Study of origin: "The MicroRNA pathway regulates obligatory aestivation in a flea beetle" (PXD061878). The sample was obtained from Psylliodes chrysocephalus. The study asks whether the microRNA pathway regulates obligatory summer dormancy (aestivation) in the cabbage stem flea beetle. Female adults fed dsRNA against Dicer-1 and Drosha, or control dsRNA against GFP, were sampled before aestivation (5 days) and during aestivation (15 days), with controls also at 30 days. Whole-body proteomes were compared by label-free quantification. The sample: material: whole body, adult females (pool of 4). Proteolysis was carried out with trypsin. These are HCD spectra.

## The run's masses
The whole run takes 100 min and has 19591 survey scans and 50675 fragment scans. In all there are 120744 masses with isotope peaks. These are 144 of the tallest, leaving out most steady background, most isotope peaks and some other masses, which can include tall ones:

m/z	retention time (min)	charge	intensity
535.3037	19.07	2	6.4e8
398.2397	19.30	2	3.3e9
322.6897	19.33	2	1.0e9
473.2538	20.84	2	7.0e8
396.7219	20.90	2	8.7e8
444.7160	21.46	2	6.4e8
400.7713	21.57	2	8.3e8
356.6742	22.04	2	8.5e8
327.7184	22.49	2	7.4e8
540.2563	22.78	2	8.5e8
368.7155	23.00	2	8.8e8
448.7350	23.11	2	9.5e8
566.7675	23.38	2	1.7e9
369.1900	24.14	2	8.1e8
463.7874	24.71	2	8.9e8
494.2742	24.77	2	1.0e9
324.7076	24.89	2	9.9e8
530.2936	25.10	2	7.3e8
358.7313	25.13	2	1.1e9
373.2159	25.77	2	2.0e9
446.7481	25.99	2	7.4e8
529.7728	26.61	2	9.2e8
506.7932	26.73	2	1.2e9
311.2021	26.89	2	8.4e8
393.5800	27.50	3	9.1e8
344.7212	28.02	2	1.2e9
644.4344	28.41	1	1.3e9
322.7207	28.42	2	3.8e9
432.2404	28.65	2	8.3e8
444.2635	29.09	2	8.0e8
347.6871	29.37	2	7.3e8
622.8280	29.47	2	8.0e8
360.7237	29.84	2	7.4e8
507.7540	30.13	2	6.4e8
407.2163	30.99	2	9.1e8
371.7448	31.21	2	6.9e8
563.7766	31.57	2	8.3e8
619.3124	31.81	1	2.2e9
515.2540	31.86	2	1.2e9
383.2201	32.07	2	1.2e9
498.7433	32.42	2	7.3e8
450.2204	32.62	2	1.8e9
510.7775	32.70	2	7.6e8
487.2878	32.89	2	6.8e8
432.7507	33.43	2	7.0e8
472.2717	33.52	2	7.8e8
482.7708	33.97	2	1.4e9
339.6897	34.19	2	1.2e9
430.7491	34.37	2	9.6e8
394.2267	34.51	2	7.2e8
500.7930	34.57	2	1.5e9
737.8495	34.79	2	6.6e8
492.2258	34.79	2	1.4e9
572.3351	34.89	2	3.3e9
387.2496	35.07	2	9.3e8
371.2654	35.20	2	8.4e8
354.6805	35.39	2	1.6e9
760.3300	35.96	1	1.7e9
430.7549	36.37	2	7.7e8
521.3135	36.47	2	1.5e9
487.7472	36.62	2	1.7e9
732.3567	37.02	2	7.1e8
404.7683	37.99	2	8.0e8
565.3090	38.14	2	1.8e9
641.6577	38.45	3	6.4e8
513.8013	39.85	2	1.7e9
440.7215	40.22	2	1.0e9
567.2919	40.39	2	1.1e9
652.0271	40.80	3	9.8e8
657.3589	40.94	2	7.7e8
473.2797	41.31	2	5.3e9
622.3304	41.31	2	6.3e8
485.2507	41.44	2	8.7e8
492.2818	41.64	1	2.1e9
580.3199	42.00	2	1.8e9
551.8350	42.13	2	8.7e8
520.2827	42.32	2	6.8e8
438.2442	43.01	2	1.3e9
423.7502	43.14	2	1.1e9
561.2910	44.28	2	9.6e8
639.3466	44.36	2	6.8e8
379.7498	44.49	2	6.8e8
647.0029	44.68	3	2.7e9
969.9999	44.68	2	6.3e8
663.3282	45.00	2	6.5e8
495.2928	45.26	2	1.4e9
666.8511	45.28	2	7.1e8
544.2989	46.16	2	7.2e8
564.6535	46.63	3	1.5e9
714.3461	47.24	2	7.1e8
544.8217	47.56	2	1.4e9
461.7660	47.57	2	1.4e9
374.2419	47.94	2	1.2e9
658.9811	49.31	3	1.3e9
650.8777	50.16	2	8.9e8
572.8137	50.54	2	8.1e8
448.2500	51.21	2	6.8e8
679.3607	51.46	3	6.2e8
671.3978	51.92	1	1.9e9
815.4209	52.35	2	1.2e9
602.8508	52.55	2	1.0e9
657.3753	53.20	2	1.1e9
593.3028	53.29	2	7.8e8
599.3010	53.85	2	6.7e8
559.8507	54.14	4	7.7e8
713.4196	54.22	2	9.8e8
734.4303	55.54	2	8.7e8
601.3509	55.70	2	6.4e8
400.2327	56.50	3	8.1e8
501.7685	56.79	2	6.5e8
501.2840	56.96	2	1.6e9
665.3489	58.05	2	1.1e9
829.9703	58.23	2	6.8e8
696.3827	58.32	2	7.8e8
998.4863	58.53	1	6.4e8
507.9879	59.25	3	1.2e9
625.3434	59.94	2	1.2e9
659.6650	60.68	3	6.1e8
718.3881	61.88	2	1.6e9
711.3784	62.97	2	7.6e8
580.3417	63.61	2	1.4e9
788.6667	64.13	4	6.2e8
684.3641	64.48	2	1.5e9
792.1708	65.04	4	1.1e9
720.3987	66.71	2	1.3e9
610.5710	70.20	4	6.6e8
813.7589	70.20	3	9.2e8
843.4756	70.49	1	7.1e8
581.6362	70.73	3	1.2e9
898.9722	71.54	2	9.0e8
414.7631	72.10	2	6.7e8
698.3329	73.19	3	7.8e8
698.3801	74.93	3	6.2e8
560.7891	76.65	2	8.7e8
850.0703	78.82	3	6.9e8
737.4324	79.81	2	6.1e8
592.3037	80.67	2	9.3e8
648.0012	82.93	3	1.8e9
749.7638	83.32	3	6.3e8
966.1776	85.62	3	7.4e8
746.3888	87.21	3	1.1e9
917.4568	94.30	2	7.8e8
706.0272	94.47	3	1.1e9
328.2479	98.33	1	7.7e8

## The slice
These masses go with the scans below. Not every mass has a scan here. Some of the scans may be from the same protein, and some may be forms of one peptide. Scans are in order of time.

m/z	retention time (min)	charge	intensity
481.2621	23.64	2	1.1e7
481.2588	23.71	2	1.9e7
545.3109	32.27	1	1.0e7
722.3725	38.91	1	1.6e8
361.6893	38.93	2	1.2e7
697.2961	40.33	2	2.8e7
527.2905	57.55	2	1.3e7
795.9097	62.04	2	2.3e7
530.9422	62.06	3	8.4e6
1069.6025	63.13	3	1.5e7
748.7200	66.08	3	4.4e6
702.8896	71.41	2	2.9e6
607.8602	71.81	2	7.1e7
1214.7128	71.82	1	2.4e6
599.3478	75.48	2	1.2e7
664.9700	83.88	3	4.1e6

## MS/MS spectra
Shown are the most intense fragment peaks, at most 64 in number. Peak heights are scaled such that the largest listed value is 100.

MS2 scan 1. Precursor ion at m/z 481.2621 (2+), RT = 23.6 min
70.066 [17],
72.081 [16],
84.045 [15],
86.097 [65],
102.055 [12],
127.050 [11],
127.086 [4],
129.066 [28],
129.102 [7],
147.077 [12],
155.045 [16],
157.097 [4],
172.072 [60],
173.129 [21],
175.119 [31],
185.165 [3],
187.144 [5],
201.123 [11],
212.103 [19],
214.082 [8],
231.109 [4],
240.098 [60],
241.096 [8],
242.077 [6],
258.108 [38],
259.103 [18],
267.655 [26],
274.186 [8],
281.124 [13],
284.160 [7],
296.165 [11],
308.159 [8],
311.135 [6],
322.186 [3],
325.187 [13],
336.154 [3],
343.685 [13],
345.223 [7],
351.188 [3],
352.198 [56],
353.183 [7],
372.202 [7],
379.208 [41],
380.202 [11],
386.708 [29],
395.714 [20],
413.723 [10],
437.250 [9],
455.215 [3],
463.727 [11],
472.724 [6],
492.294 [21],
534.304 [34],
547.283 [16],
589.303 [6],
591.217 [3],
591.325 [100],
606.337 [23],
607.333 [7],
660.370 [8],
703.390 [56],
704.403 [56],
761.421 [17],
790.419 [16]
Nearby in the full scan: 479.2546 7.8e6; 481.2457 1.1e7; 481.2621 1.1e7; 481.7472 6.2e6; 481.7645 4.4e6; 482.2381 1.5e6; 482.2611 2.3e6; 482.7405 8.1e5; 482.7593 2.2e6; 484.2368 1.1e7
Likeliest peptide: EQIGPYVR
Certainty: 90%
From: Uncharacterized protein (PSYICH_LOCUS10269, A0A9P0D2E7)
Fragment ions:
70.066 [17] = Imm-P,
72.081 [16] = Imm-V,
84.045 [15] = Imm-E-H2O,
86.097 [65] = Imm-L/I,
102.055 [12] = a1,
127.050 [11] = unassigned,
127.086 [4] = unassigned,
129.066 [28] = unassigned,
129.102 [7] = unassigned,
147.077 [12] = unassigned,
155.045 [16] = unassigned,
157.097 [4] = unassigned,
172.072 [60] = unassigned,
173.129 [21] = unassigned,
175.119 [31] = y1,
185.165 [3] = unassigned,
187.144 [5] = unassigned,
201.123 [11] = unassigned,
212.103 [19] = unassigned,
214.082 [8] = unassigned,
231.109 [4] = unassigned,
240.098 [60] = b2-H2O,
241.096 [8] = unassigned,
242.077 [6] = unassigned,
258.108 [38] = b2,
259.103 [18] = unassigned,
267.655 [26] = y4(2+),
274.186 [8] = y2,
281.124 [13] = unassigned,
284.160 [7] = unassigned,
296.165 [11] = y5(2+),
308.159 [8] = unassigned,
311.135 [6] = unassigned,
322.186 [3] = unassigned,
325.187 [13] = unassigned,
336.154 [3] = unassigned,
343.685 [13] = unassigned,
345.223 [7] = unassigned,
351.188 [3] = unassigned,
352.198 [56] = unassigned,
353.183 [7] = b3-H2O,
372.202 [7] = unassigned,
379.208 [41] = unassigned,
380.202 [11] = unassigned,
386.708 [29] = unassigned,
395.714 [20] = unassigned,
413.723 [10] = unassigned,
437.250 [9] = y3,
455.215 [3] = unassigned,
463.727 [11] = unassigned,
472.724 [6] = unassigned,
492.294 [21] = unassigned,
534.304 [34] = y4,
547.283 [16] = unassigned,
589.303 [6] = unassigned,
591.217 [3] = unassigned,
591.325 [100] = y5,
606.337 [23] = unassigned,
607.333 [7] = unassigned,
660.370 [8] = unassigned,
703.390 [56] = unassigned,
704.403 [56] = y6,
761.421 [17] = unassigned,
790.419 [16] = unassigned

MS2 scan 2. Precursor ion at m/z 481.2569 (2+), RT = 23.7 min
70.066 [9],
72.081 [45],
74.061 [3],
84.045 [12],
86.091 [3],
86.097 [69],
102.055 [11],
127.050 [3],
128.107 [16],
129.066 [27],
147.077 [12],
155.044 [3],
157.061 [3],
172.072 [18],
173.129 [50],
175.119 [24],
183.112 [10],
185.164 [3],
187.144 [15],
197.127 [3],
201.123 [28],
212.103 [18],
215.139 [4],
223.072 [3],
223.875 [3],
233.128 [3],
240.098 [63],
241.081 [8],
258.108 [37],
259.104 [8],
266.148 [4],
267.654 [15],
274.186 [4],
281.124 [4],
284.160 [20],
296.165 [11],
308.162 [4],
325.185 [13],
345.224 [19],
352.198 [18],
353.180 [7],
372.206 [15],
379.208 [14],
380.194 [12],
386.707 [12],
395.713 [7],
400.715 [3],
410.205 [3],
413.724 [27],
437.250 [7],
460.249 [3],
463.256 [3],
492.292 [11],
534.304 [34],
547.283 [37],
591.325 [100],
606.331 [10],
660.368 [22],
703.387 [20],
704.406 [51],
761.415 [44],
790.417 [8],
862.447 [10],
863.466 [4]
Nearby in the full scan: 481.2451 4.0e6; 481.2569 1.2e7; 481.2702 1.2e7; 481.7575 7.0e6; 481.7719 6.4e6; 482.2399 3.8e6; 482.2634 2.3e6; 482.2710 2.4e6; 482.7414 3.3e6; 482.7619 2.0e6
The same precursor as scan 1 and at about the same time. Shared peaks include that scan's y1, y2, y3, y4, y4(2+), y5, y5(2+) and y6.
Likeliest peptide: EQIGPYVR
Certainty: 99%
From: Uncharacterized protein (PSYICH_LOCUS10269, A0A9P0D2E7)
Fragment ions:
70.066 [9] = Imm-P,
72.081 [45] = Imm-V,
74.061 [3] = unassigned,
84.045 [12] = Imm-E-H2O,
86.091 [3] = unassigned,
86.097 [69] = Imm-L/I,
102.055 [11] = a1,
127.050 [3] = unassigned,
128.107 [16] = unassigned,
129.066 [27] = unassigned,
147.077 [12] = unassigned,
155.044 [3] = unassigned,
157.061 [3] = unassigned,
172.072 [18] = unassigned,
173.129 [50] = unassigned,
175.119 [24] = y1,
183.112 [10] = unassigned,
185.164 [3] = unassigned,
187.144 [15] = unassigned,
197.127 [3] = unassigned,
201.123 [28] = unassigned,
212.103 [18] = unassigned,
215.139 [4] = unassigned,
223.072 [3] = unassigned,
223.875 [3] = unassigned,
233.128 [3] = unassigned,
240.098 [63] = b2-H2O,
241.081 [8] = b2-NH3,
258.108 [37] = b2,
259.104 [8] = unassigned,
266.148 [4] = unassigned,
267.654 [15] = y4(2+),
274.186 [4] = y2,
281.124 [4] = unassigned,
284.160 [20] = unassigned,
296.165 [11] = y5(2+),
308.162 [4] = unassigned,
325.185 [13] = unassigned,
345.224 [19] = unassigned,
352.198 [18] = unassigned,
353.180 [7] = b3-H2O,
372.206 [15] = unassigned,
379.208 [14] = unassigned,
380.194 [12] = unassigned,
386.707 [12] = unassigned,
395.713 [7] = unassigned,
400.715 [3] = unassigned,
410.205 [3] = b4-H2O,
413.724 [27] = unassigned,
437.250 [7] = y3,
460.249 [3] = unassigned,
463.256 [3] = unassigned,
492.292 [11] = unassigned,
534.304 [34] = y4,
547.283 [37] = unassigned,
591.325 [100] = y5,
606.331 [10] = unassigned,
660.368 [22] = unassigned,
703.387 [20] = unassigned,
704.406 [51] = y6,
761.415 [44] = unassigned,
790.417 [8] = unassigned,
862.447 [10] = unassigned,
863.466 [4] = unassigned

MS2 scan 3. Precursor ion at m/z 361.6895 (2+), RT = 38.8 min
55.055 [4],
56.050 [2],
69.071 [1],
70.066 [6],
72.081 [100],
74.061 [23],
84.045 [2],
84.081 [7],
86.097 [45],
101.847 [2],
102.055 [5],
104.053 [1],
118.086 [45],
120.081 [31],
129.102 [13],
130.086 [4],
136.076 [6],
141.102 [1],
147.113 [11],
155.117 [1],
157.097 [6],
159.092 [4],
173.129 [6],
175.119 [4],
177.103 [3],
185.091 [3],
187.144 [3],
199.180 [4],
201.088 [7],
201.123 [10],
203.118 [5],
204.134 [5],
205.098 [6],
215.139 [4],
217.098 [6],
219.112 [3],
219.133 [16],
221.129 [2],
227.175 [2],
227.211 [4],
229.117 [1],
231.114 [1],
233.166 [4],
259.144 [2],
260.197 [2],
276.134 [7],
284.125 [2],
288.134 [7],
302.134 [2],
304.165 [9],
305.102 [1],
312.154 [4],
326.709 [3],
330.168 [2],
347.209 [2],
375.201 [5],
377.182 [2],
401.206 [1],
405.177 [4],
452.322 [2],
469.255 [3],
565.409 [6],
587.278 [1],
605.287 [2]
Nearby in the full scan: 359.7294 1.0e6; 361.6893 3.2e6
Likeliest peptide: VGFAETV
Certainty: 90%
From: Peptidase A1 domain-containing protein (PSYICH_LOCUS2317, A0A9P0CCU8)
Fragment ions:
55.055 [4] = unassigned,
56.050 [2] = unassigned,
69.071 [1] = unassigned,
70.066 [6] = unassigned,
72.081 [100] = Imm-V,
74.061 [23] = Imm-T,
84.045 [2] = Imm-E-H2O,
84.081 [7] = unassigned,
86.097 [45] = unassigned,
101.847 [2] = unassigned,
102.055 [5] = Imm-E,
104.053 [1] = unassigned,
118.086 [45] = y1,
120.081 [31] = Imm-F,
129.102 [13] = a2,
130.086 [4] = unassigned,
136.076 [6] = unassigned,
141.102 [1] = unassigned,
147.113 [11] = unassigned,
155.117 [1] = unassigned,
157.097 [6] = b2,
159.092 [4] = unassigned,
173.129 [6] = unassigned,
175.119 [4] = unassigned,
177.103 [3] = int GF-CO,
185.091 [3] = unassigned,
187.144 [3] = unassigned,
199.180 [4] = unassigned,
201.088 [7] = int AE,
201.123 [10] = y2-H2O,
203.118 [5] = unassigned,
204.134 [5] = unassigned,
205.098 [6] = int GF,
215.139 [4] = unassigned,
217.098 [6] = unassigned,
219.112 [3] = int FA,
219.133 [16] = y2,
221.129 [2] = unassigned,
227.175 [2] = unassigned,
227.211 [4] = unassigned,
229.117 [1] = unassigned,
231.114 [1] = unassigned,
233.166 [4] = unassigned,
259.144 [2] = unassigned,
260.197 [2] = unassigned,
276.134 [7] = int GFA,
284.125 [2] = int AET-H2O,
288.134 [7] = unassigned,
302.134 [2] = int AET,
304.165 [9] = b3,
305.102 [1] = unassigned,
312.154 [4] = unassigned,
326.709 [3] = unassigned,
330.168 [2] = y3-H2O,
347.209 [2] = a4,
375.201 [5] = b4,
377.182 [2] = unassigned,
401.206 [1] = y4-H2O,
405.177 [4] = int GFAE,
452.322 [2] = unassigned,
469.255 [3] = unassigned,
565.409 [6] = unassigned,
587.278 [1] = b6-H2O,
605.287 [2] = b6

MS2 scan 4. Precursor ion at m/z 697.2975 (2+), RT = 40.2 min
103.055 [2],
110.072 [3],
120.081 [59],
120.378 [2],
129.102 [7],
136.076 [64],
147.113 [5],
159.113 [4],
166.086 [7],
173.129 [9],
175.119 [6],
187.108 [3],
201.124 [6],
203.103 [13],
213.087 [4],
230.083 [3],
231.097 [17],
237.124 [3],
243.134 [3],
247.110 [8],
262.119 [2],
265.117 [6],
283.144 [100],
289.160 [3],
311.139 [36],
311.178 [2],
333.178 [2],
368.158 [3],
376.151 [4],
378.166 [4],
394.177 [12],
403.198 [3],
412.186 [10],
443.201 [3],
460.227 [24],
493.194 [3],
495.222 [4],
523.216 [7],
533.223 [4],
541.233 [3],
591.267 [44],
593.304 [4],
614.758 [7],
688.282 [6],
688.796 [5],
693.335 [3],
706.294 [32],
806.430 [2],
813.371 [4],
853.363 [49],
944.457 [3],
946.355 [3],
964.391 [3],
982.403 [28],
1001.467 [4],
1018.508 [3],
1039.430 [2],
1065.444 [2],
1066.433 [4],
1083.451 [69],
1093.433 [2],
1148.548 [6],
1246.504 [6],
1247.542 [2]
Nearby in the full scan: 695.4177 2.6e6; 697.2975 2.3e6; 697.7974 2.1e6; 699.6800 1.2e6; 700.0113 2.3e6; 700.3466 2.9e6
Likeliest peptide: FYTEFDMGNNR
Certainty: 99%
From: Peptidase A1 domain-containing protein (PSYICH_LOCUS2317, A0A9P0CCU8)
Fragment ions:
103.055 [2] = unassigned,
110.072 [3] = unassigned,
120.081 [59] = Imm-F,
120.378 [2] = unassigned,
129.102 [7] = unassigned,
136.076 [64] = Imm-Y,
147.113 [5] = unassigned,
159.113 [4] = unassigned,
166.086 [7] = unassigned,
173.129 [9] = unassigned,
175.119 [6] = y1,
187.108 [3] = unassigned,
201.124 [6] = unassigned,
203.103 [13] = int TE-CO,
213.087 [4] = int TE-H2O,
230.083 [3] = unassigned,
231.097 [17] = int TE,
237.124 [3] = int YT-CO,
243.134 [3] = unassigned,
247.110 [8] = int YT-H2O,
262.119 [2] = unassigned,
265.117 [6] = int YT,
283.144 [100] = a2,
289.160 [3] = y2,
311.139 [36] = b2,
311.178 [2] = unassigned,
333.178 [2] = unassigned,
368.158 [3] = unassigned,
376.151 [4] = unassigned,
378.166 [4] = int TEF,
394.177 [12] = b3-H2O,
403.198 [3] = unassigned,
412.186 [10] = b3,
443.201 [3] = y4-NH3,
460.227 [24] = y4,
493.194 [3] = int TEFD,
495.222 [4] = unassigned,
523.216 [7] = b4-H2O,
533.223 [4] = y9-H2O(2+),
541.233 [3] = b4,
591.267 [44] = y5,
593.304 [4] = unassigned,
614.758 [7] = y10-H2O(2+),
688.282 [6] = unassigned,
688.796 [5] = unassigned,
693.335 [3] = unassigned,
706.294 [32] = y6,
806.430 [2] = unassigned,
813.371 [4] = unassigned,
853.363 [49] = y7,
944.457 [3] = unassigned,
946.355 [3] = unassigned,
964.391 [3] = y8-H2O,
982.403 [28] = y8,
1001.467 [4] = unassigned,
1018.508 [3] = unassigned,
1039.430 [2] = unassigned,
1065.444 [2] = y9-H2O,
1066.433 [4] = y9-NH3,
1083.451 [69] = y9,
1093.433 [2] = unassigned,
1148.548 [6] = unassigned,
1246.504 [6] = y10,
1247.542 [2] = unassigned

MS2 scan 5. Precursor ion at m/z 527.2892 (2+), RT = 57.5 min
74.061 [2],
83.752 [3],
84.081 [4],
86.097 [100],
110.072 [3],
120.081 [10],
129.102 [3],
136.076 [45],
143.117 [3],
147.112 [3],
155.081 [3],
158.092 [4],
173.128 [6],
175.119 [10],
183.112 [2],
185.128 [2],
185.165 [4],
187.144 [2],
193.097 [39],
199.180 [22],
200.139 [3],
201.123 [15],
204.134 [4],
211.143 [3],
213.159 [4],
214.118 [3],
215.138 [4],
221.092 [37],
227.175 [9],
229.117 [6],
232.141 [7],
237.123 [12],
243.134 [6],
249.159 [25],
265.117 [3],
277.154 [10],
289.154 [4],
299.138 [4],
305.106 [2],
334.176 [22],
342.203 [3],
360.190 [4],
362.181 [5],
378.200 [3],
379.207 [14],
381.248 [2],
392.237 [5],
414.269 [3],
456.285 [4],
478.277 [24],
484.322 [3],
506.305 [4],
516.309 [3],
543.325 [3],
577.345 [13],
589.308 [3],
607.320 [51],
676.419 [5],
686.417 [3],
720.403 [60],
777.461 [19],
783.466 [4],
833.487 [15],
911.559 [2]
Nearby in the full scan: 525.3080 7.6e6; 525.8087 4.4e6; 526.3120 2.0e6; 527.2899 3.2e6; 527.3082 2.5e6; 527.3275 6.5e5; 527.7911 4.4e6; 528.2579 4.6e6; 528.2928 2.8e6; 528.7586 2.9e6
Likeliest peptide: GYILEVFGR
Certainty: 99%
From: Homogentisate 1,2-dioxygenase (PSYICH_LOCUS9825, A0A9P0D0Z8)
Fragment ions:
74.061 [2] = unassigned,
83.752 [3] = unassigned,
84.081 [4] = unassigned,
86.097 [100] = Imm-L/I,
110.072 [3] = unassigned,
120.081 [10] = Imm-F,
129.102 [3] = unassigned,
136.076 [45] = Imm-Y,
143.117 [3] = unassigned,
147.112 [3] = unassigned,
155.081 [3] = unassigned,
158.092 [4] = y1-NH3,
173.128 [6] = unassigned,
175.119 [10] = y1,
183.112 [2] = unassigned,
185.128 [2] = unassigned,
185.165 [4] = unassigned,
187.144 [2] = unassigned,
193.097 [39] = a2,
199.180 [22] = int IL-CO,
200.139 [3] = unassigned,
201.123 [15] = int EV-CO,
204.134 [4] = unassigned,
211.143 [3] = unassigned,
213.159 [4] = unassigned,
214.118 [3] = unassigned,
215.138 [4] = int LE-CO,
221.092 [37] = b2,
227.175 [9] = int IL,
229.117 [6] = int EV,
232.141 [7] = y2,
237.123 [12] = unassigned,
243.134 [6] = int LE,
249.159 [25] = int YI-CO,
265.117 [3] = unassigned,
277.154 [10] = int YI,
289.154 [4] = unassigned,
299.138 [4] = unassigned,
305.106 [2] = unassigned,
334.176 [22] = b3,
342.203 [3] = int LEV,
360.190 [4] = unassigned,
362.181 [5] = y3-NH3,
378.200 [3] = unassigned,
379.207 [14] = y3,
381.248 [2] = unassigned,
392.237 [5] = unassigned,
414.269 [3] = unassigned,
456.285 [4] = unassigned,
478.277 [24] = y4,
484.322 [3] = unassigned,
506.305 [4] = unassigned,
516.309 [3] = unassigned,
543.325 [3] = unassigned,
577.345 [13] = unassigned,
589.308 [3] = y5-H2O,
607.320 [51] = y5,
676.419 [5] = unassigned,
686.417 [3] = unassigned,
720.403 [60] = y6,
777.461 [19] = unassigned,
783.466 [4] = unassigned,
833.487 [15] = y7,
911.559 [2] = unassigned

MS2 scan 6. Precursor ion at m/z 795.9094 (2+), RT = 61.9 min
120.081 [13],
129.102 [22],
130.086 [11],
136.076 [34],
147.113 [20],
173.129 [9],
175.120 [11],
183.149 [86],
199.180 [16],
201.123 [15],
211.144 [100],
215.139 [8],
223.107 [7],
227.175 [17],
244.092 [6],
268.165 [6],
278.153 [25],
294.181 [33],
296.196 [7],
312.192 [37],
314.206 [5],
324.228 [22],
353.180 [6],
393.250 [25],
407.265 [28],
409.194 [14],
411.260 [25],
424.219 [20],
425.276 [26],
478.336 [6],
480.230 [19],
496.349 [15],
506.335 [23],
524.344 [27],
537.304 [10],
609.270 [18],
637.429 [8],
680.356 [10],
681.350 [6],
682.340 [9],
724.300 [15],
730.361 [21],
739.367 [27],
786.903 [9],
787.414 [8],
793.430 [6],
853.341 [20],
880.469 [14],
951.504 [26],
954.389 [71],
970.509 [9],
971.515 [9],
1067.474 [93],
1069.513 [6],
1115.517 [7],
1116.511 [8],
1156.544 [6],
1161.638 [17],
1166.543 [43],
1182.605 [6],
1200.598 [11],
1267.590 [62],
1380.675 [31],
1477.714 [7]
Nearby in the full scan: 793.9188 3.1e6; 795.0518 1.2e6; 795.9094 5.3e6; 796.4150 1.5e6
Likeliest peptide: LPLTVLTEDEAMMK
Certainty: 99%
From: Uncharacterized protein (PSYICH_LOCUS10269, A0A9P0D2E7)
Fragment ions:
120.081 [13] = unassigned,
129.102 [22] = y1-H2O,
130.086 [11] = y1-NH3,
136.076 [34] = unassigned,
147.113 [20] = y1,
173.129 [9] = int TV-CO,
175.120 [11] = unassigned,
183.149 [86] = a2,
199.180 [16] = unassigned,
201.123 [15] = int TV,
211.144 [100] = b2,
215.139 [8] = int LT,
223.107 [7] = unassigned,
227.175 [17] = unassigned,
244.092 [6] = unassigned,
268.165 [6] = unassigned,
278.153 [25] = y2,
294.181 [33] = int PLT-H2O,
296.196 [7] = int LTV-H2O,
312.192 [37] = int PLT,
314.206 [5] = int LTV,
324.228 [22] = b3,
353.180 [6] = unassigned,
393.250 [25] = unassigned,
407.265 [28] = b4-H2O,
409.194 [14] = y3,
411.260 [25] = int PLTV,
424.219 [20] = unassigned,
425.276 [26] = b4,
478.336 [6] = unassigned,
480.230 [19] = y4,
496.349 [15] = a5,
506.335 [23] = b5-H2O,
524.344 [27] = b5,
537.304 [10] = unassigned,
609.270 [18] = y5,
637.429 [8] = b6,
680.356 [10] = unassigned,
681.350 [6] = unassigned,
682.340 [9] = unassigned,
724.300 [15] = y6,
730.361 [21] = y13-H2O(2+),
739.367 [27] = y13(2+),
786.903 [9] = precursor-H2O(2+),
787.414 [8] = unassigned,
793.430 [6] = unassigned,
853.341 [20] = y7,
880.469 [14] = unassigned,
951.504 [26] = unassigned,
954.389 [71] = y8,
970.509 [9] = unassigned,
971.515 [9] = unassigned,
1067.474 [93] = y9,
1069.513 [6] = unassigned,
1115.517 [7] = unassigned,
1116.511 [8] = unassigned,
1156.544 [6] = unassigned,
1161.638 [17] = unassigned,
1166.543 [43] = y10,
1182.605 [6] = unassigned,
1200.598 [11] = unassigned,
1267.590 [62] = y11,
1380.675 [31] = y12,
1477.714 [7] = y13
Probably co-isolated: QHQQGNQTSTNPIASIFAWTR, 3+, precursor 795.73. Ions: 175.120 (y1), 680.356 (y5), 793.430 (y6), 880.469 (y7), 951.504 (y8), 1161.638 (y10)

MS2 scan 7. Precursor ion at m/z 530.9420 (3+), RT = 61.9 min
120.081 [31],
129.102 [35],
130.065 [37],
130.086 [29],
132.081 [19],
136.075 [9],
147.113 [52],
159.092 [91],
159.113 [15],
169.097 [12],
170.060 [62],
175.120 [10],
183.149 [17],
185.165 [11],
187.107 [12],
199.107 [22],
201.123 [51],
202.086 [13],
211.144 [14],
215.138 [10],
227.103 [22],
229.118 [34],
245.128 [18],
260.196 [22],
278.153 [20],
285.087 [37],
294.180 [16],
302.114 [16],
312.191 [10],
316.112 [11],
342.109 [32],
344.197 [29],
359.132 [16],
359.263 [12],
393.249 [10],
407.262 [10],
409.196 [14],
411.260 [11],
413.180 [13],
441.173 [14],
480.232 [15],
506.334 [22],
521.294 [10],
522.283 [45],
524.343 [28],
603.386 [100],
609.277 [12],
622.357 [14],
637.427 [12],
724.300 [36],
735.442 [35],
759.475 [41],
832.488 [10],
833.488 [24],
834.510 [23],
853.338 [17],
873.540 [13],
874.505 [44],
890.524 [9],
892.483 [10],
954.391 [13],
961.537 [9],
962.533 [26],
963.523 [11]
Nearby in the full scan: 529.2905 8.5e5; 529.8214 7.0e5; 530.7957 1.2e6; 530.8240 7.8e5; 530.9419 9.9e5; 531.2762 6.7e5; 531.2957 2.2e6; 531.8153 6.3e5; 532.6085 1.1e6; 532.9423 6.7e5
Same neutral mass as scan 6, in a different charge state and at about the same time. Recurring here: scan 6's y1, y2, y3, y4, y5, y6, y7 and y8.
Likeliest peptide: LPLTVLTEDEAMMK
Certainty: 98%
From: Uncharacterized protein (PSYICH_LOCUS10269, A0A9P0D2E7)
Fragment ions:
120.081 [31] = unassigned,
129.102 [35] = y1-H2O,
130.065 [37] = unassigned,
130.086 [29] = y1-NH3,
132.081 [19] = unassigned,
136.075 [9] = unassigned,
147.113 [52] = y1,
159.092 [91] = unassigned,
159.113 [15] = unassigned,
169.097 [12] = unassigned,
170.060 [62] = unassigned,
175.120 [10] = unassigned,
183.149 [17] = a2,
185.165 [11] = unassigned,
187.107 [12] = unassigned,
199.107 [22] = unassigned,
201.123 [51] = unassigned,
202.086 [13] = unassigned,
211.144 [14] = b2,
215.138 [10] = unassigned,
227.103 [22] = unassigned,
229.118 [34] = unassigned,
245.128 [18] = unassigned,
260.196 [22] = unassigned,
278.153 [20] = y2,
285.087 [37] = unassigned,
294.180 [16] = int PLT-H2O,
302.114 [16] = unassigned,
312.191 [10] = int PLT,
316.112 [11] = int DEA,
342.109 [32] = unassigned,
344.197 [29] = unassigned,
359.132 [16] = unassigned,
359.263 [12] = unassigned,
393.249 [10] = unassigned,
407.262 [10] = b4-H2O,
409.196 [14] = y3,
411.260 [11] = int PLTV,
413.180 [13] = unassigned,
441.173 [14] = unassigned,
480.232 [15] = y4,
506.334 [22] = b5-H2O,
521.294 [10] = unassigned,
522.283 [45] = unassigned,
524.343 [28] = b5,
603.386 [100] = unassigned,
609.277 [12] = y5,
622.357 [14] = unassigned,
637.427 [12] = b6,
724.300 [36] = y6,
735.442 [35] = unassigned,
759.475 [41] = unassigned,
832.488 [10] = unassigned,
833.488 [24] = unassigned,
834.510 [23] = unassigned,
853.338 [17] = y7,
873.540 [13] = unassigned,
874.505 [44] = unassigned,
890.524 [9] = unassigned,
892.483 [10] = unassigned,
954.391 [13] = y8,
961.537 [9] = unassigned,
962.533 [26] = unassigned,
963.523 [11] = unassigned
Probably co-isolated: WDGVPFVLK, 2+, precursor 530.80. Ions: 260.196 (y2), 302.114 (b2), 359.132 (b3), 359.263 (y3), 603.386 (y5), 759.475 (y7), 874.505 (y8)

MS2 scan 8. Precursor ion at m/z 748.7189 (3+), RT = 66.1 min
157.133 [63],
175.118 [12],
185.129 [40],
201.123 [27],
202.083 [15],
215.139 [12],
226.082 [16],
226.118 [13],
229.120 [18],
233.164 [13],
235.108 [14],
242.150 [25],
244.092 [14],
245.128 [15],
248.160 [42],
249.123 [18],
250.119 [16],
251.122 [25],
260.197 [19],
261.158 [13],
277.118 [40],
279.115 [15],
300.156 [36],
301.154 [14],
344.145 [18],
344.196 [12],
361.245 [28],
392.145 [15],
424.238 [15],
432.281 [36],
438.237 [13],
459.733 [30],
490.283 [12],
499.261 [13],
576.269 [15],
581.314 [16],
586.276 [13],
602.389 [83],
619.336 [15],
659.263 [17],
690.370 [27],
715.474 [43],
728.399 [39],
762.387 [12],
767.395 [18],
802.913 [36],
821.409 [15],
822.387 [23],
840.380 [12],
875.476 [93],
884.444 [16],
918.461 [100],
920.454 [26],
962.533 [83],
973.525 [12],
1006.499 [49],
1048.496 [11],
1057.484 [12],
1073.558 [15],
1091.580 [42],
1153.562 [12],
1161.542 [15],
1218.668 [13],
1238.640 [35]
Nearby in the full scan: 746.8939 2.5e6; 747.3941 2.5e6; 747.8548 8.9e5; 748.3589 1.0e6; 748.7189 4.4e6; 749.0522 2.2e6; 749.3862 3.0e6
Likeliest peptide: IADKTQAFMFESC[+57.0215]LGLALTK
Certainty: 99%
From: Homogentisate 1,2-dioxygenase (PSYICH_LOCUS9825, A0A9P0D0Z8)
Fragment ions:
157.133 [63] = a2,
175.118 [12] = unassigned,
185.129 [40] = b2,
201.123 [27] = unassigned,
202.083 [15] = unassigned,
215.139 [12] = int LT,
226.082 [16] = unassigned,
226.118 [13] = unassigned,
229.120 [18] = unassigned,
233.164 [13] = unassigned,
235.108 [14] = unassigned,
242.150 [25] = int GLA,
244.092 [14] = unassigned,
245.128 [15] = unassigned,
248.160 [42] = y2,
249.123 [18] = int FE-CO,
250.119 [16] = unassigned,
251.122 [25] = int FM-CO,
260.197 [19] = unassigned,
261.158 [13] = unassigned,
277.118 [40] = int FE,
279.115 [15] = int FM,
300.156 [36] = b3,
301.154 [14] = unassigned,
344.145 [18] = unassigned,
344.196 [12] = unassigned,
361.245 [28] = y3,
392.145 [15] = unassigned,
424.238 [15] = unassigned,
432.281 [36] = y4,
438.237 [13] = b8(2+),
459.733 [30] = unassigned,
490.283 [12] = unassigned,
499.261 [13] = unassigned,
576.269 [15] = unassigned,
581.314 [16] = unassigned,
586.276 [13] = unassigned,
602.389 [83] = y6,
619.336 [15] = unassigned,
659.263 [17] = unassigned,
690.370 [27] = unassigned,
715.474 [43] = y7,
728.399 [39] = b7,
762.387 [12] = unassigned,
767.395 [18] = unassigned,
802.913 [36] = unassigned,
821.409 [15] = unassigned,
822.387 [23] = unassigned,
840.380 [12] = unassigned,
875.476 [93] = b8,
884.444 [16] = unassigned,
918.461 [100] = unassigned,
920.454 [26] = unassigned,
962.533 [83] = y9,
973.525 [12] = unassigned,
1006.499 [49] = b9,
1048.496 [11] = unassigned,
1057.484 [12] = unassigned,
1073.558 [15] = y10-H2O,
1091.580 [42] = y10,
1153.562 [12] = b10,
1161.542 [15] = unassigned,
1218.668 [13] = unassigned,
1238.640 [35] = y11

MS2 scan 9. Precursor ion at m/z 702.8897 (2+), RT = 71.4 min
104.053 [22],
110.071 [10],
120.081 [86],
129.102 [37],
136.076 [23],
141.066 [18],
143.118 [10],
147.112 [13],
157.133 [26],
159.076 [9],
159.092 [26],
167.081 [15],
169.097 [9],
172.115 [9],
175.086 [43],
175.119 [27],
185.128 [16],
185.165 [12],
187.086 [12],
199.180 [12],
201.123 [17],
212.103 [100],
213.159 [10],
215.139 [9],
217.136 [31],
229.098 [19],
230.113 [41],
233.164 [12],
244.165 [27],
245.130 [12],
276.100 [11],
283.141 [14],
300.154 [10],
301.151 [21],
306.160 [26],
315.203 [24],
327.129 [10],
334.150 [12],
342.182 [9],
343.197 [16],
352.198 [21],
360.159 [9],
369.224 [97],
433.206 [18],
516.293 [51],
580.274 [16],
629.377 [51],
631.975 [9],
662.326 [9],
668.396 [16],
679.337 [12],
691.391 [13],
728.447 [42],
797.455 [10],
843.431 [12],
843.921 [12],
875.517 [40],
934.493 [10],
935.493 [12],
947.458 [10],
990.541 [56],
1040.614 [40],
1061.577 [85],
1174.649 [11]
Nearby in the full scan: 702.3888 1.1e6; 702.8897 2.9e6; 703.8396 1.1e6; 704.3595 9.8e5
Likeliest peptide: GTAIADFVIFPPR as its M+1 isotope
Certainty: 99%
From: Homogentisate 1,2-dioxygenase (PSYICH_LOCUS9825, A0A9P0D0Z8)
Fragment ions:
104.053 [22] = unassigned,
110.071 [10] = unassigned,
120.081 [86] = Imm-F,
129.102 [37] = unassigned,
136.076 [23] = unassigned,
141.066 [18] = b2-H2O,
143.118 [10] = unassigned,
147.112 [13] = unassigned,
157.133 [26] = int AI-CO,
159.076 [9] = b2,
159.092 [26] = unassigned,
167.081 [15] = unassigned,
169.097 [9] = unassigned,
172.115 [9] = unassigned,
175.086 [43] = unassigned,
175.119 [27] = y1,
185.128 [16] = int AI,
185.165 [12] = int VI-CO,
187.086 [12] = unassigned,
199.180 [12] = unassigned,
201.123 [17] = unassigned,
212.103 [100] = b3-H2O,
213.159 [10] = int VI,
215.139 [9] = unassigned,
217.136 [31] = unassigned,
229.098 [19] = unassigned,
230.113 [41] = b3,
233.164 [12] = unassigned,
244.165 [27] = unassigned,
245.130 [12] = int FP,
276.100 [11] = unassigned,
283.141 [14] = unassigned,
300.154 [10] = int IAD,
301.151 [21] = unassigned,
306.160 [26] = unassigned,
315.203 [24] = a4,
327.129 [10] = unassigned,
334.150 [12] = unassigned,
342.182 [9] = int FPP,
343.197 [16] = b4,
352.198 [21] = y3-NH3,
360.159 [9] = unassigned,
369.224 [97] = y3,
433.206 [18] = int ADFV,
516.293 [51] = y4,
580.274 [16] = unassigned,
629.377 [51] = y5,
631.975 [9] = unassigned,
662.326 [9] = unassigned,
668.396 [16] = unassigned,
679.337 [12] = unassigned,
691.391 [13] = unassigned,
728.447 [42] = y6,
797.455 [10] = unassigned,
843.431 [12] = unassigned,
843.921 [12] = unassigned,
875.517 [40] = y7,
934.493 [10] = unassigned,
935.493 [12] = unassigned,
947.458 [10] = unassigned,
990.541 [56] = y8,
1040.614 [40] = unassigned,
1061.577 [85] = y9,
1174.649 [11] = unassigned

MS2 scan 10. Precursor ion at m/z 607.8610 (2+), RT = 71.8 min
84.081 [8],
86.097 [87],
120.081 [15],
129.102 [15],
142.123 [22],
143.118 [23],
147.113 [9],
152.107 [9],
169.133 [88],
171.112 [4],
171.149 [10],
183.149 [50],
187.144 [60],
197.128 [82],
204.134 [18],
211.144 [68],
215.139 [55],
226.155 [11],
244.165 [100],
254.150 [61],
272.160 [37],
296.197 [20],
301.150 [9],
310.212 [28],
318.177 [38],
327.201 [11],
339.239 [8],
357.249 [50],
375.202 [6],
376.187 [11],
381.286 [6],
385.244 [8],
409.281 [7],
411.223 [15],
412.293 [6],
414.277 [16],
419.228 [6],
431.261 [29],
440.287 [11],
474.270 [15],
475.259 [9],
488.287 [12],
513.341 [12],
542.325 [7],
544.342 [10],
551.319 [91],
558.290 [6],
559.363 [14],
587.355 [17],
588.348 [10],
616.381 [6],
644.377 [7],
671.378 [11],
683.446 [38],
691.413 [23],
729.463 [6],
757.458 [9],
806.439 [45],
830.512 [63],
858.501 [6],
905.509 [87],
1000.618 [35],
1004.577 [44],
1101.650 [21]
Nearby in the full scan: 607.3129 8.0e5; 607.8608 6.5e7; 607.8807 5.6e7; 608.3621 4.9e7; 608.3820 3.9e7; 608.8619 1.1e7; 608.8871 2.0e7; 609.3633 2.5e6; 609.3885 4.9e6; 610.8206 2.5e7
Likeliest peptide: LPVVDFILNGK
Certainty: 99%
From: Peptidase A1 domain-containing protein (PSYICH_LOCUS2317, A0A9P0CCU8)
Fragment ions:
84.081 [8] = Imm-K-NH3,
86.097 [87] = Imm-L/I,
120.081 [15] = Imm-F,
129.102 [15] = y1-H2O,
142.123 [22] = unassigned,
143.118 [23] = unassigned,
147.113 [9] = y1,
152.107 [9] = unassigned,
169.133 [88] = int PV-CO,
171.112 [4] = unassigned,
171.149 [10] = unassigned,
183.149 [50] = a2,
187.144 [60] = unassigned,
197.128 [82] = int PV,
204.134 [18] = y2,
211.144 [68] = b2,
215.139 [55] = unassigned,
226.155 [11] = unassigned,
244.165 [100] = unassigned,
254.150 [61] = unassigned,
272.160 [37] = unassigned,
296.197 [20] = int PVV,
301.150 [9] = y3-NH3,
310.212 [28] = b3,
318.177 [38] = y3,
327.201 [11] = unassigned,
339.239 [8] = unassigned,
357.249 [50] = unassigned,
375.202 [6] = unassigned,
376.187 [11] = int DFI,
381.286 [6] = a4,
385.244 [8] = unassigned,
409.281 [7] = b4,
411.223 [15] = int PVVD,
412.293 [6] = unassigned,
414.277 [16] = unassigned,
419.228 [6] = unassigned,
431.261 [29] = y4,
440.287 [11] = unassigned,
474.270 [15] = unassigned,
475.259 [9] = unassigned,
488.287 [12] = int FILN,
513.341 [12] = unassigned,
542.325 [7] = unassigned,
544.342 [10] = y5,
551.319 [91] = y10(2+),
558.290 [6] = int PVVDF,
559.363 [14] = unassigned,
587.355 [17] = unassigned,
588.348 [10] = unassigned,
616.381 [6] = unassigned,
644.377 [7] = unassigned,
671.378 [11] = b6,
683.446 [38] = unassigned,
691.413 [23] = y6,
729.463 [6] = unassigned,
757.458 [9] = unassigned,
806.439 [45] = y7,
830.512 [63] = unassigned,
858.501 [6] = unassigned,
905.509 [87] = y8,
1000.618 [35] = unassigned,
1004.577 [44] = y9,
1101.650 [21] = unassigned
Probably co-isolated: LTGIFGLVGIPK, 2+, precursor 607.88. Ions: 215.139 (b2), 244.165 (y2), 272.160 (b3), 357.249 (y3), 385.244 (b4), 513.341 (y5), 683.446 (y7), 830.512 (y8), 1000.618 (y10)

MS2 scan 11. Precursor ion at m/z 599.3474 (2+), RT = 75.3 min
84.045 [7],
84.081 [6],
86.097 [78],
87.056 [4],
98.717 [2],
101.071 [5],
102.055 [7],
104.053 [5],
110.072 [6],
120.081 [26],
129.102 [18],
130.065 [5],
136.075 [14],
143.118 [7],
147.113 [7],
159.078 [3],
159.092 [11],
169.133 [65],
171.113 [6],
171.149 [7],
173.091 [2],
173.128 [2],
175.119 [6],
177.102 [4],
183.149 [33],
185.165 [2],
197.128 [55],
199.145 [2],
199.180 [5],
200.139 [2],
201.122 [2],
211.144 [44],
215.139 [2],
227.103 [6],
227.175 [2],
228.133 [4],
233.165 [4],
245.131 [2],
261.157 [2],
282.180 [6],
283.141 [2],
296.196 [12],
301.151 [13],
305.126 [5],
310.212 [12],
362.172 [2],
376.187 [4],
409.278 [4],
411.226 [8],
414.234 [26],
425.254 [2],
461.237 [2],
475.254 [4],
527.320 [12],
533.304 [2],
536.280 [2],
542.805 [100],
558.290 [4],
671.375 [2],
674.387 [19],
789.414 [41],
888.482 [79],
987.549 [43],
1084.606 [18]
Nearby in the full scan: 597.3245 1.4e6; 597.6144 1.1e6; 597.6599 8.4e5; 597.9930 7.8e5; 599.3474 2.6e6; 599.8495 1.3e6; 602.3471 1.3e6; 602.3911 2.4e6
Against scan 10, this peptide measures about 17.03 Da lighter. Shared peaks include scan 10's b2, b3, b4, b6 and y1. Shifted by that mass: scan 10's y3 to 301.151, y4 to 414.234, y5 to 527.320, y6 to 674.387, y7 to 789.414.
Likeliest peptide: LPVVDFILN[-17.0265]GK
Certainty: 75%
Other contenders: anything else (25%)
From: Peptidase A1 domain-containing protein (PSYICH_LOCUS2317, A0A9P0CCU8), if the peptide is right
Fragment ions:
84.045 [7] = unassigned,
84.081 [6] = Imm-K-NH3,
86.097 [78] = Imm-L/I,
87.056 [4] = unassigned,
98.717 [2] = unassigned,
101.071 [5] = unassigned,
102.055 [7] = unassigned,
104.053 [5] = unassigned,
110.072 [6] = unassigned,
120.081 [26] = Imm-F,
129.102 [18] = y1-H2O,
130.065 [5] = unassigned,
136.075 [14] = unassigned,
143.118 [7] = unassigned,
147.113 [7] = y1,
159.078 [3] = unassigned,
159.092 [11] = unassigned,
169.133 [65] = int PV-CO,
171.113 [6] = unassigned,
171.149 [7] = int VV-CO,
173.091 [2] = unassigned,
173.128 [2] = unassigned,
175.119 [6] = unassigned,
177.102 [4] = unassigned,
183.149 [33] = a2,
185.165 [2] = unassigned,
197.128 [55] = int PV,
199.145 [2] = int VV,
199.180 [5] = int IL-CO,
200.139 [2] = unassigned,
201.122 [2] = unassigned,
211.144 [44] = b2,
215.139 [2] = unassigned,
227.103 [6] = unassigned,
227.175 [2] = int IL,
228.133 [4] = unassigned,
233.165 [4] = int FI-CO,
245.131 [2] = unassigned,
261.157 [2] = int FI,
282.180 [6] = unassigned,
283.141 [2] = y3-H2O,
296.196 [12] = int PVV,
301.151 [13] = y3,
305.126 [5] = unassigned,
310.212 [12] = b3,
362.172 [2] = int VDF,
376.187 [4] = int DFI,
409.278 [4] = b4,
411.226 [8] = int PVVD,
414.234 [26] = y4,
425.254 [2] = unassigned,
461.237 [2] = int VVDF,
475.254 [4] = int VDFI,
527.320 [12] = y5,
533.304 [2] = unassigned,
536.280 [2] = unassigned,
542.805 [100] = y10(2+),
558.290 [4] = int PVVDF,
671.375 [2] = b6,
674.387 [19] = y6,
789.414 [41] = y7,
888.482 [79] = y8,
987.549 [43] = y9,
1084.606 [18] = y10

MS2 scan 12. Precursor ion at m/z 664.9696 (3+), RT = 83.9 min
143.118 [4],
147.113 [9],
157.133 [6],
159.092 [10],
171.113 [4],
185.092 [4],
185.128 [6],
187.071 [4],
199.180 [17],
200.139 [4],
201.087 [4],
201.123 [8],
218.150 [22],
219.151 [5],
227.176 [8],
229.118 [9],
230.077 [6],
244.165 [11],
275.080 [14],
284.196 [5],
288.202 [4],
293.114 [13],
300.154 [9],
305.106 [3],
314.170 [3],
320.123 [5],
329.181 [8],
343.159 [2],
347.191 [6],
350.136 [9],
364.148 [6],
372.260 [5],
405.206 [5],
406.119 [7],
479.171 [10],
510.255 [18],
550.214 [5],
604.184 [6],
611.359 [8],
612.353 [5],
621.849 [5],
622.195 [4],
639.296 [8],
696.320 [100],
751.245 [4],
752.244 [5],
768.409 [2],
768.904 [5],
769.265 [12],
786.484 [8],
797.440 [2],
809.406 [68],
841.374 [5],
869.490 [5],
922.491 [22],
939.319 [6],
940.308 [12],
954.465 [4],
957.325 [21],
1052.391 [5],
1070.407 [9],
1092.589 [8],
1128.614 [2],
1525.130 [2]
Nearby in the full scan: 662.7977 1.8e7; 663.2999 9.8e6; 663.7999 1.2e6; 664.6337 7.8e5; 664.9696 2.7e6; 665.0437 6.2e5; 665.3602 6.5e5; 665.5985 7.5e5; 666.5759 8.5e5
Likeliest peptide: NC[+57.0215]MSEFMGLILGEYEAK as its M+1 isotope
Certainty: 99%
From: Homogentisate 1,2-dioxygenase (PSYICH_LOCUS9825, A0A9P0D0Z8)
Fragment ions:
143.118 [4] = int GL-CO,
147.113 [9] = y1,
157.133 [6] = unassigned,
159.092 [10] = unassigned,
171.113 [4] = int GL,
185.092 [4] = unassigned,
185.128 [6] = unassigned,
187.071 [4] = int GE,
199.180 [17] = int LI-CO,
200.139 [4] = y2-H2O,
201.087 [4] = int EA,
201.123 [8] = y2-NH3,
218.150 [22] = y2,
219.151 [5] = unassigned,
227.176 [8] = int LI,
229.118 [9] = unassigned,
230.077 [6] = unassigned,
244.165 [11] = unassigned,
275.080 [14] = b2,
284.196 [5] = int GLI,
288.202 [4] = unassigned,
293.114 [13] = int EY,
300.154 [9] = int LGE,
305.106 [3] = unassigned,
314.170 [3] = unassigned,
320.123 [5] = unassigned,
329.181 [8] = y3-H2O,
343.159 [2] = unassigned,
347.191 [6] = y3,
350.136 [9] = int GEY,
364.148 [6] = int SEF,
372.260 [5] = unassigned,
405.206 [5] = y7(2+),
406.119 [7] = b3,
479.171 [10] = unassigned,
510.255 [18] = y4,
550.214 [5] = unassigned,
604.184 [6] = b5-H2O,
611.359 [8] = unassigned,
612.353 [5] = unassigned,
621.849 [5] = unassigned,
622.195 [4] = b5,
639.296 [8] = y5,
696.320 [100] = y6,
751.245 [4] = b6-H2O,
752.244 [5] = b6-NH3,
768.409 [2] = unassigned,
768.904 [5] = unassigned,
769.265 [12] = b6,
786.484 [8] = unassigned,
797.440 [2] = unassigned,
809.406 [68] = y7,
841.374 [5] = unassigned,
869.490 [5] = unassigned,
922.491 [22] = y8,
939.319 [6] = b8-H2O,
940.308 [12] = b8-NH3,
954.465 [4] = unassigned,
957.325 [21] = b8,
1052.391 [5] = b9-H2O,
1070.407 [9] = b9,
1092.589 [8] = y10,
1128.614 [2] = unassigned,
1525.130 [2] = unassigned

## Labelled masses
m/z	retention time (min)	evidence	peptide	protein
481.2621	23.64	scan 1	EQIGPYVR	Uncharacterized protein (A0A9P0D2E7)
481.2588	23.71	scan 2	EQIGPYVR	Uncharacterized protein (A0A9P0D2E7)
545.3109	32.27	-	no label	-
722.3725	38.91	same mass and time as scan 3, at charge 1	VGFAETV	Peptidase A1 domain-containing protein (A0A9P0CCU8)
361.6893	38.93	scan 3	VGFAETV	Peptidase A1 domain-containing protein (A0A9P0CCU8)
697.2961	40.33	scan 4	FYTEFDMGNNR	Peptidase A1 domain-containing protein (A0A9P0CCU8)
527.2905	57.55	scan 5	GYILEVFGR	Homogentisate 1,2-dioxygenase (A0A9P0D0Z8)
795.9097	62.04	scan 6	LPLTVLTEDEAMMK	Uncharacterized protein (A0A9P0D2E7)
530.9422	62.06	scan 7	LPLTVLTEDEAMMK	Uncharacterized protein (A0A9P0D2E7)
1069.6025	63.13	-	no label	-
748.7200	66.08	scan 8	IADKTQAFMFESC[+57.0215]LGLALTK	Homogentisate 1,2-dioxygenase (A0A9P0D0Z8)
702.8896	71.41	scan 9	GTAIADFVIFPPR as its M+1 isotope	Homogentisate 1,2-dioxygenase (A0A9P0D0Z8)
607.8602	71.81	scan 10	LPVVDFILNGK	Peptidase A1 domain-containing protein (A0A9P0CCU8)
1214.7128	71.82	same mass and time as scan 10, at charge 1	LPVVDFILNGK	Peptidase A1 domain-containing protein (A0A9P0CCU8)
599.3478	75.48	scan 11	LPVVDFILN[-17.0265]GK (uncertain)	Peptidase A1 domain-containing protein (A0A9P0CCU8), if the peptide is right
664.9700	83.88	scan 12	NC[+57.0215]MSEFMGLILGEYEAK as its M+1 isotope	Homogentisate 1,2-dioxygenase (A0A9P0D0Z8)

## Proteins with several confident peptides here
- Scans 1, 2, 6 and 7: 2 peptides of Uncharacterized protein (PSYICH_LOCUS10269, A0A9P0D2E7). These scans cover residues 42-55 and 64-71 of its 511 residues.
- Scans 3, 4 and 10: 3 peptides of Peptidase A1 domain-containing protein (PSYICH_LOCUS2317, A0A9P0CCU8). These scans cover residues 310-320 and 368-385 of its 385 residues. Scan 11 may belong here too.
- Scans 5, 8, 9 and 12: 4 peptides of Homogentisate 1,2-dioxygenase (PSYICH_LOCUS9825, A0A9P0D0Z8). These scans cover residues 197-205, 306-318, 334-350 and 388-407 of its 437 residues.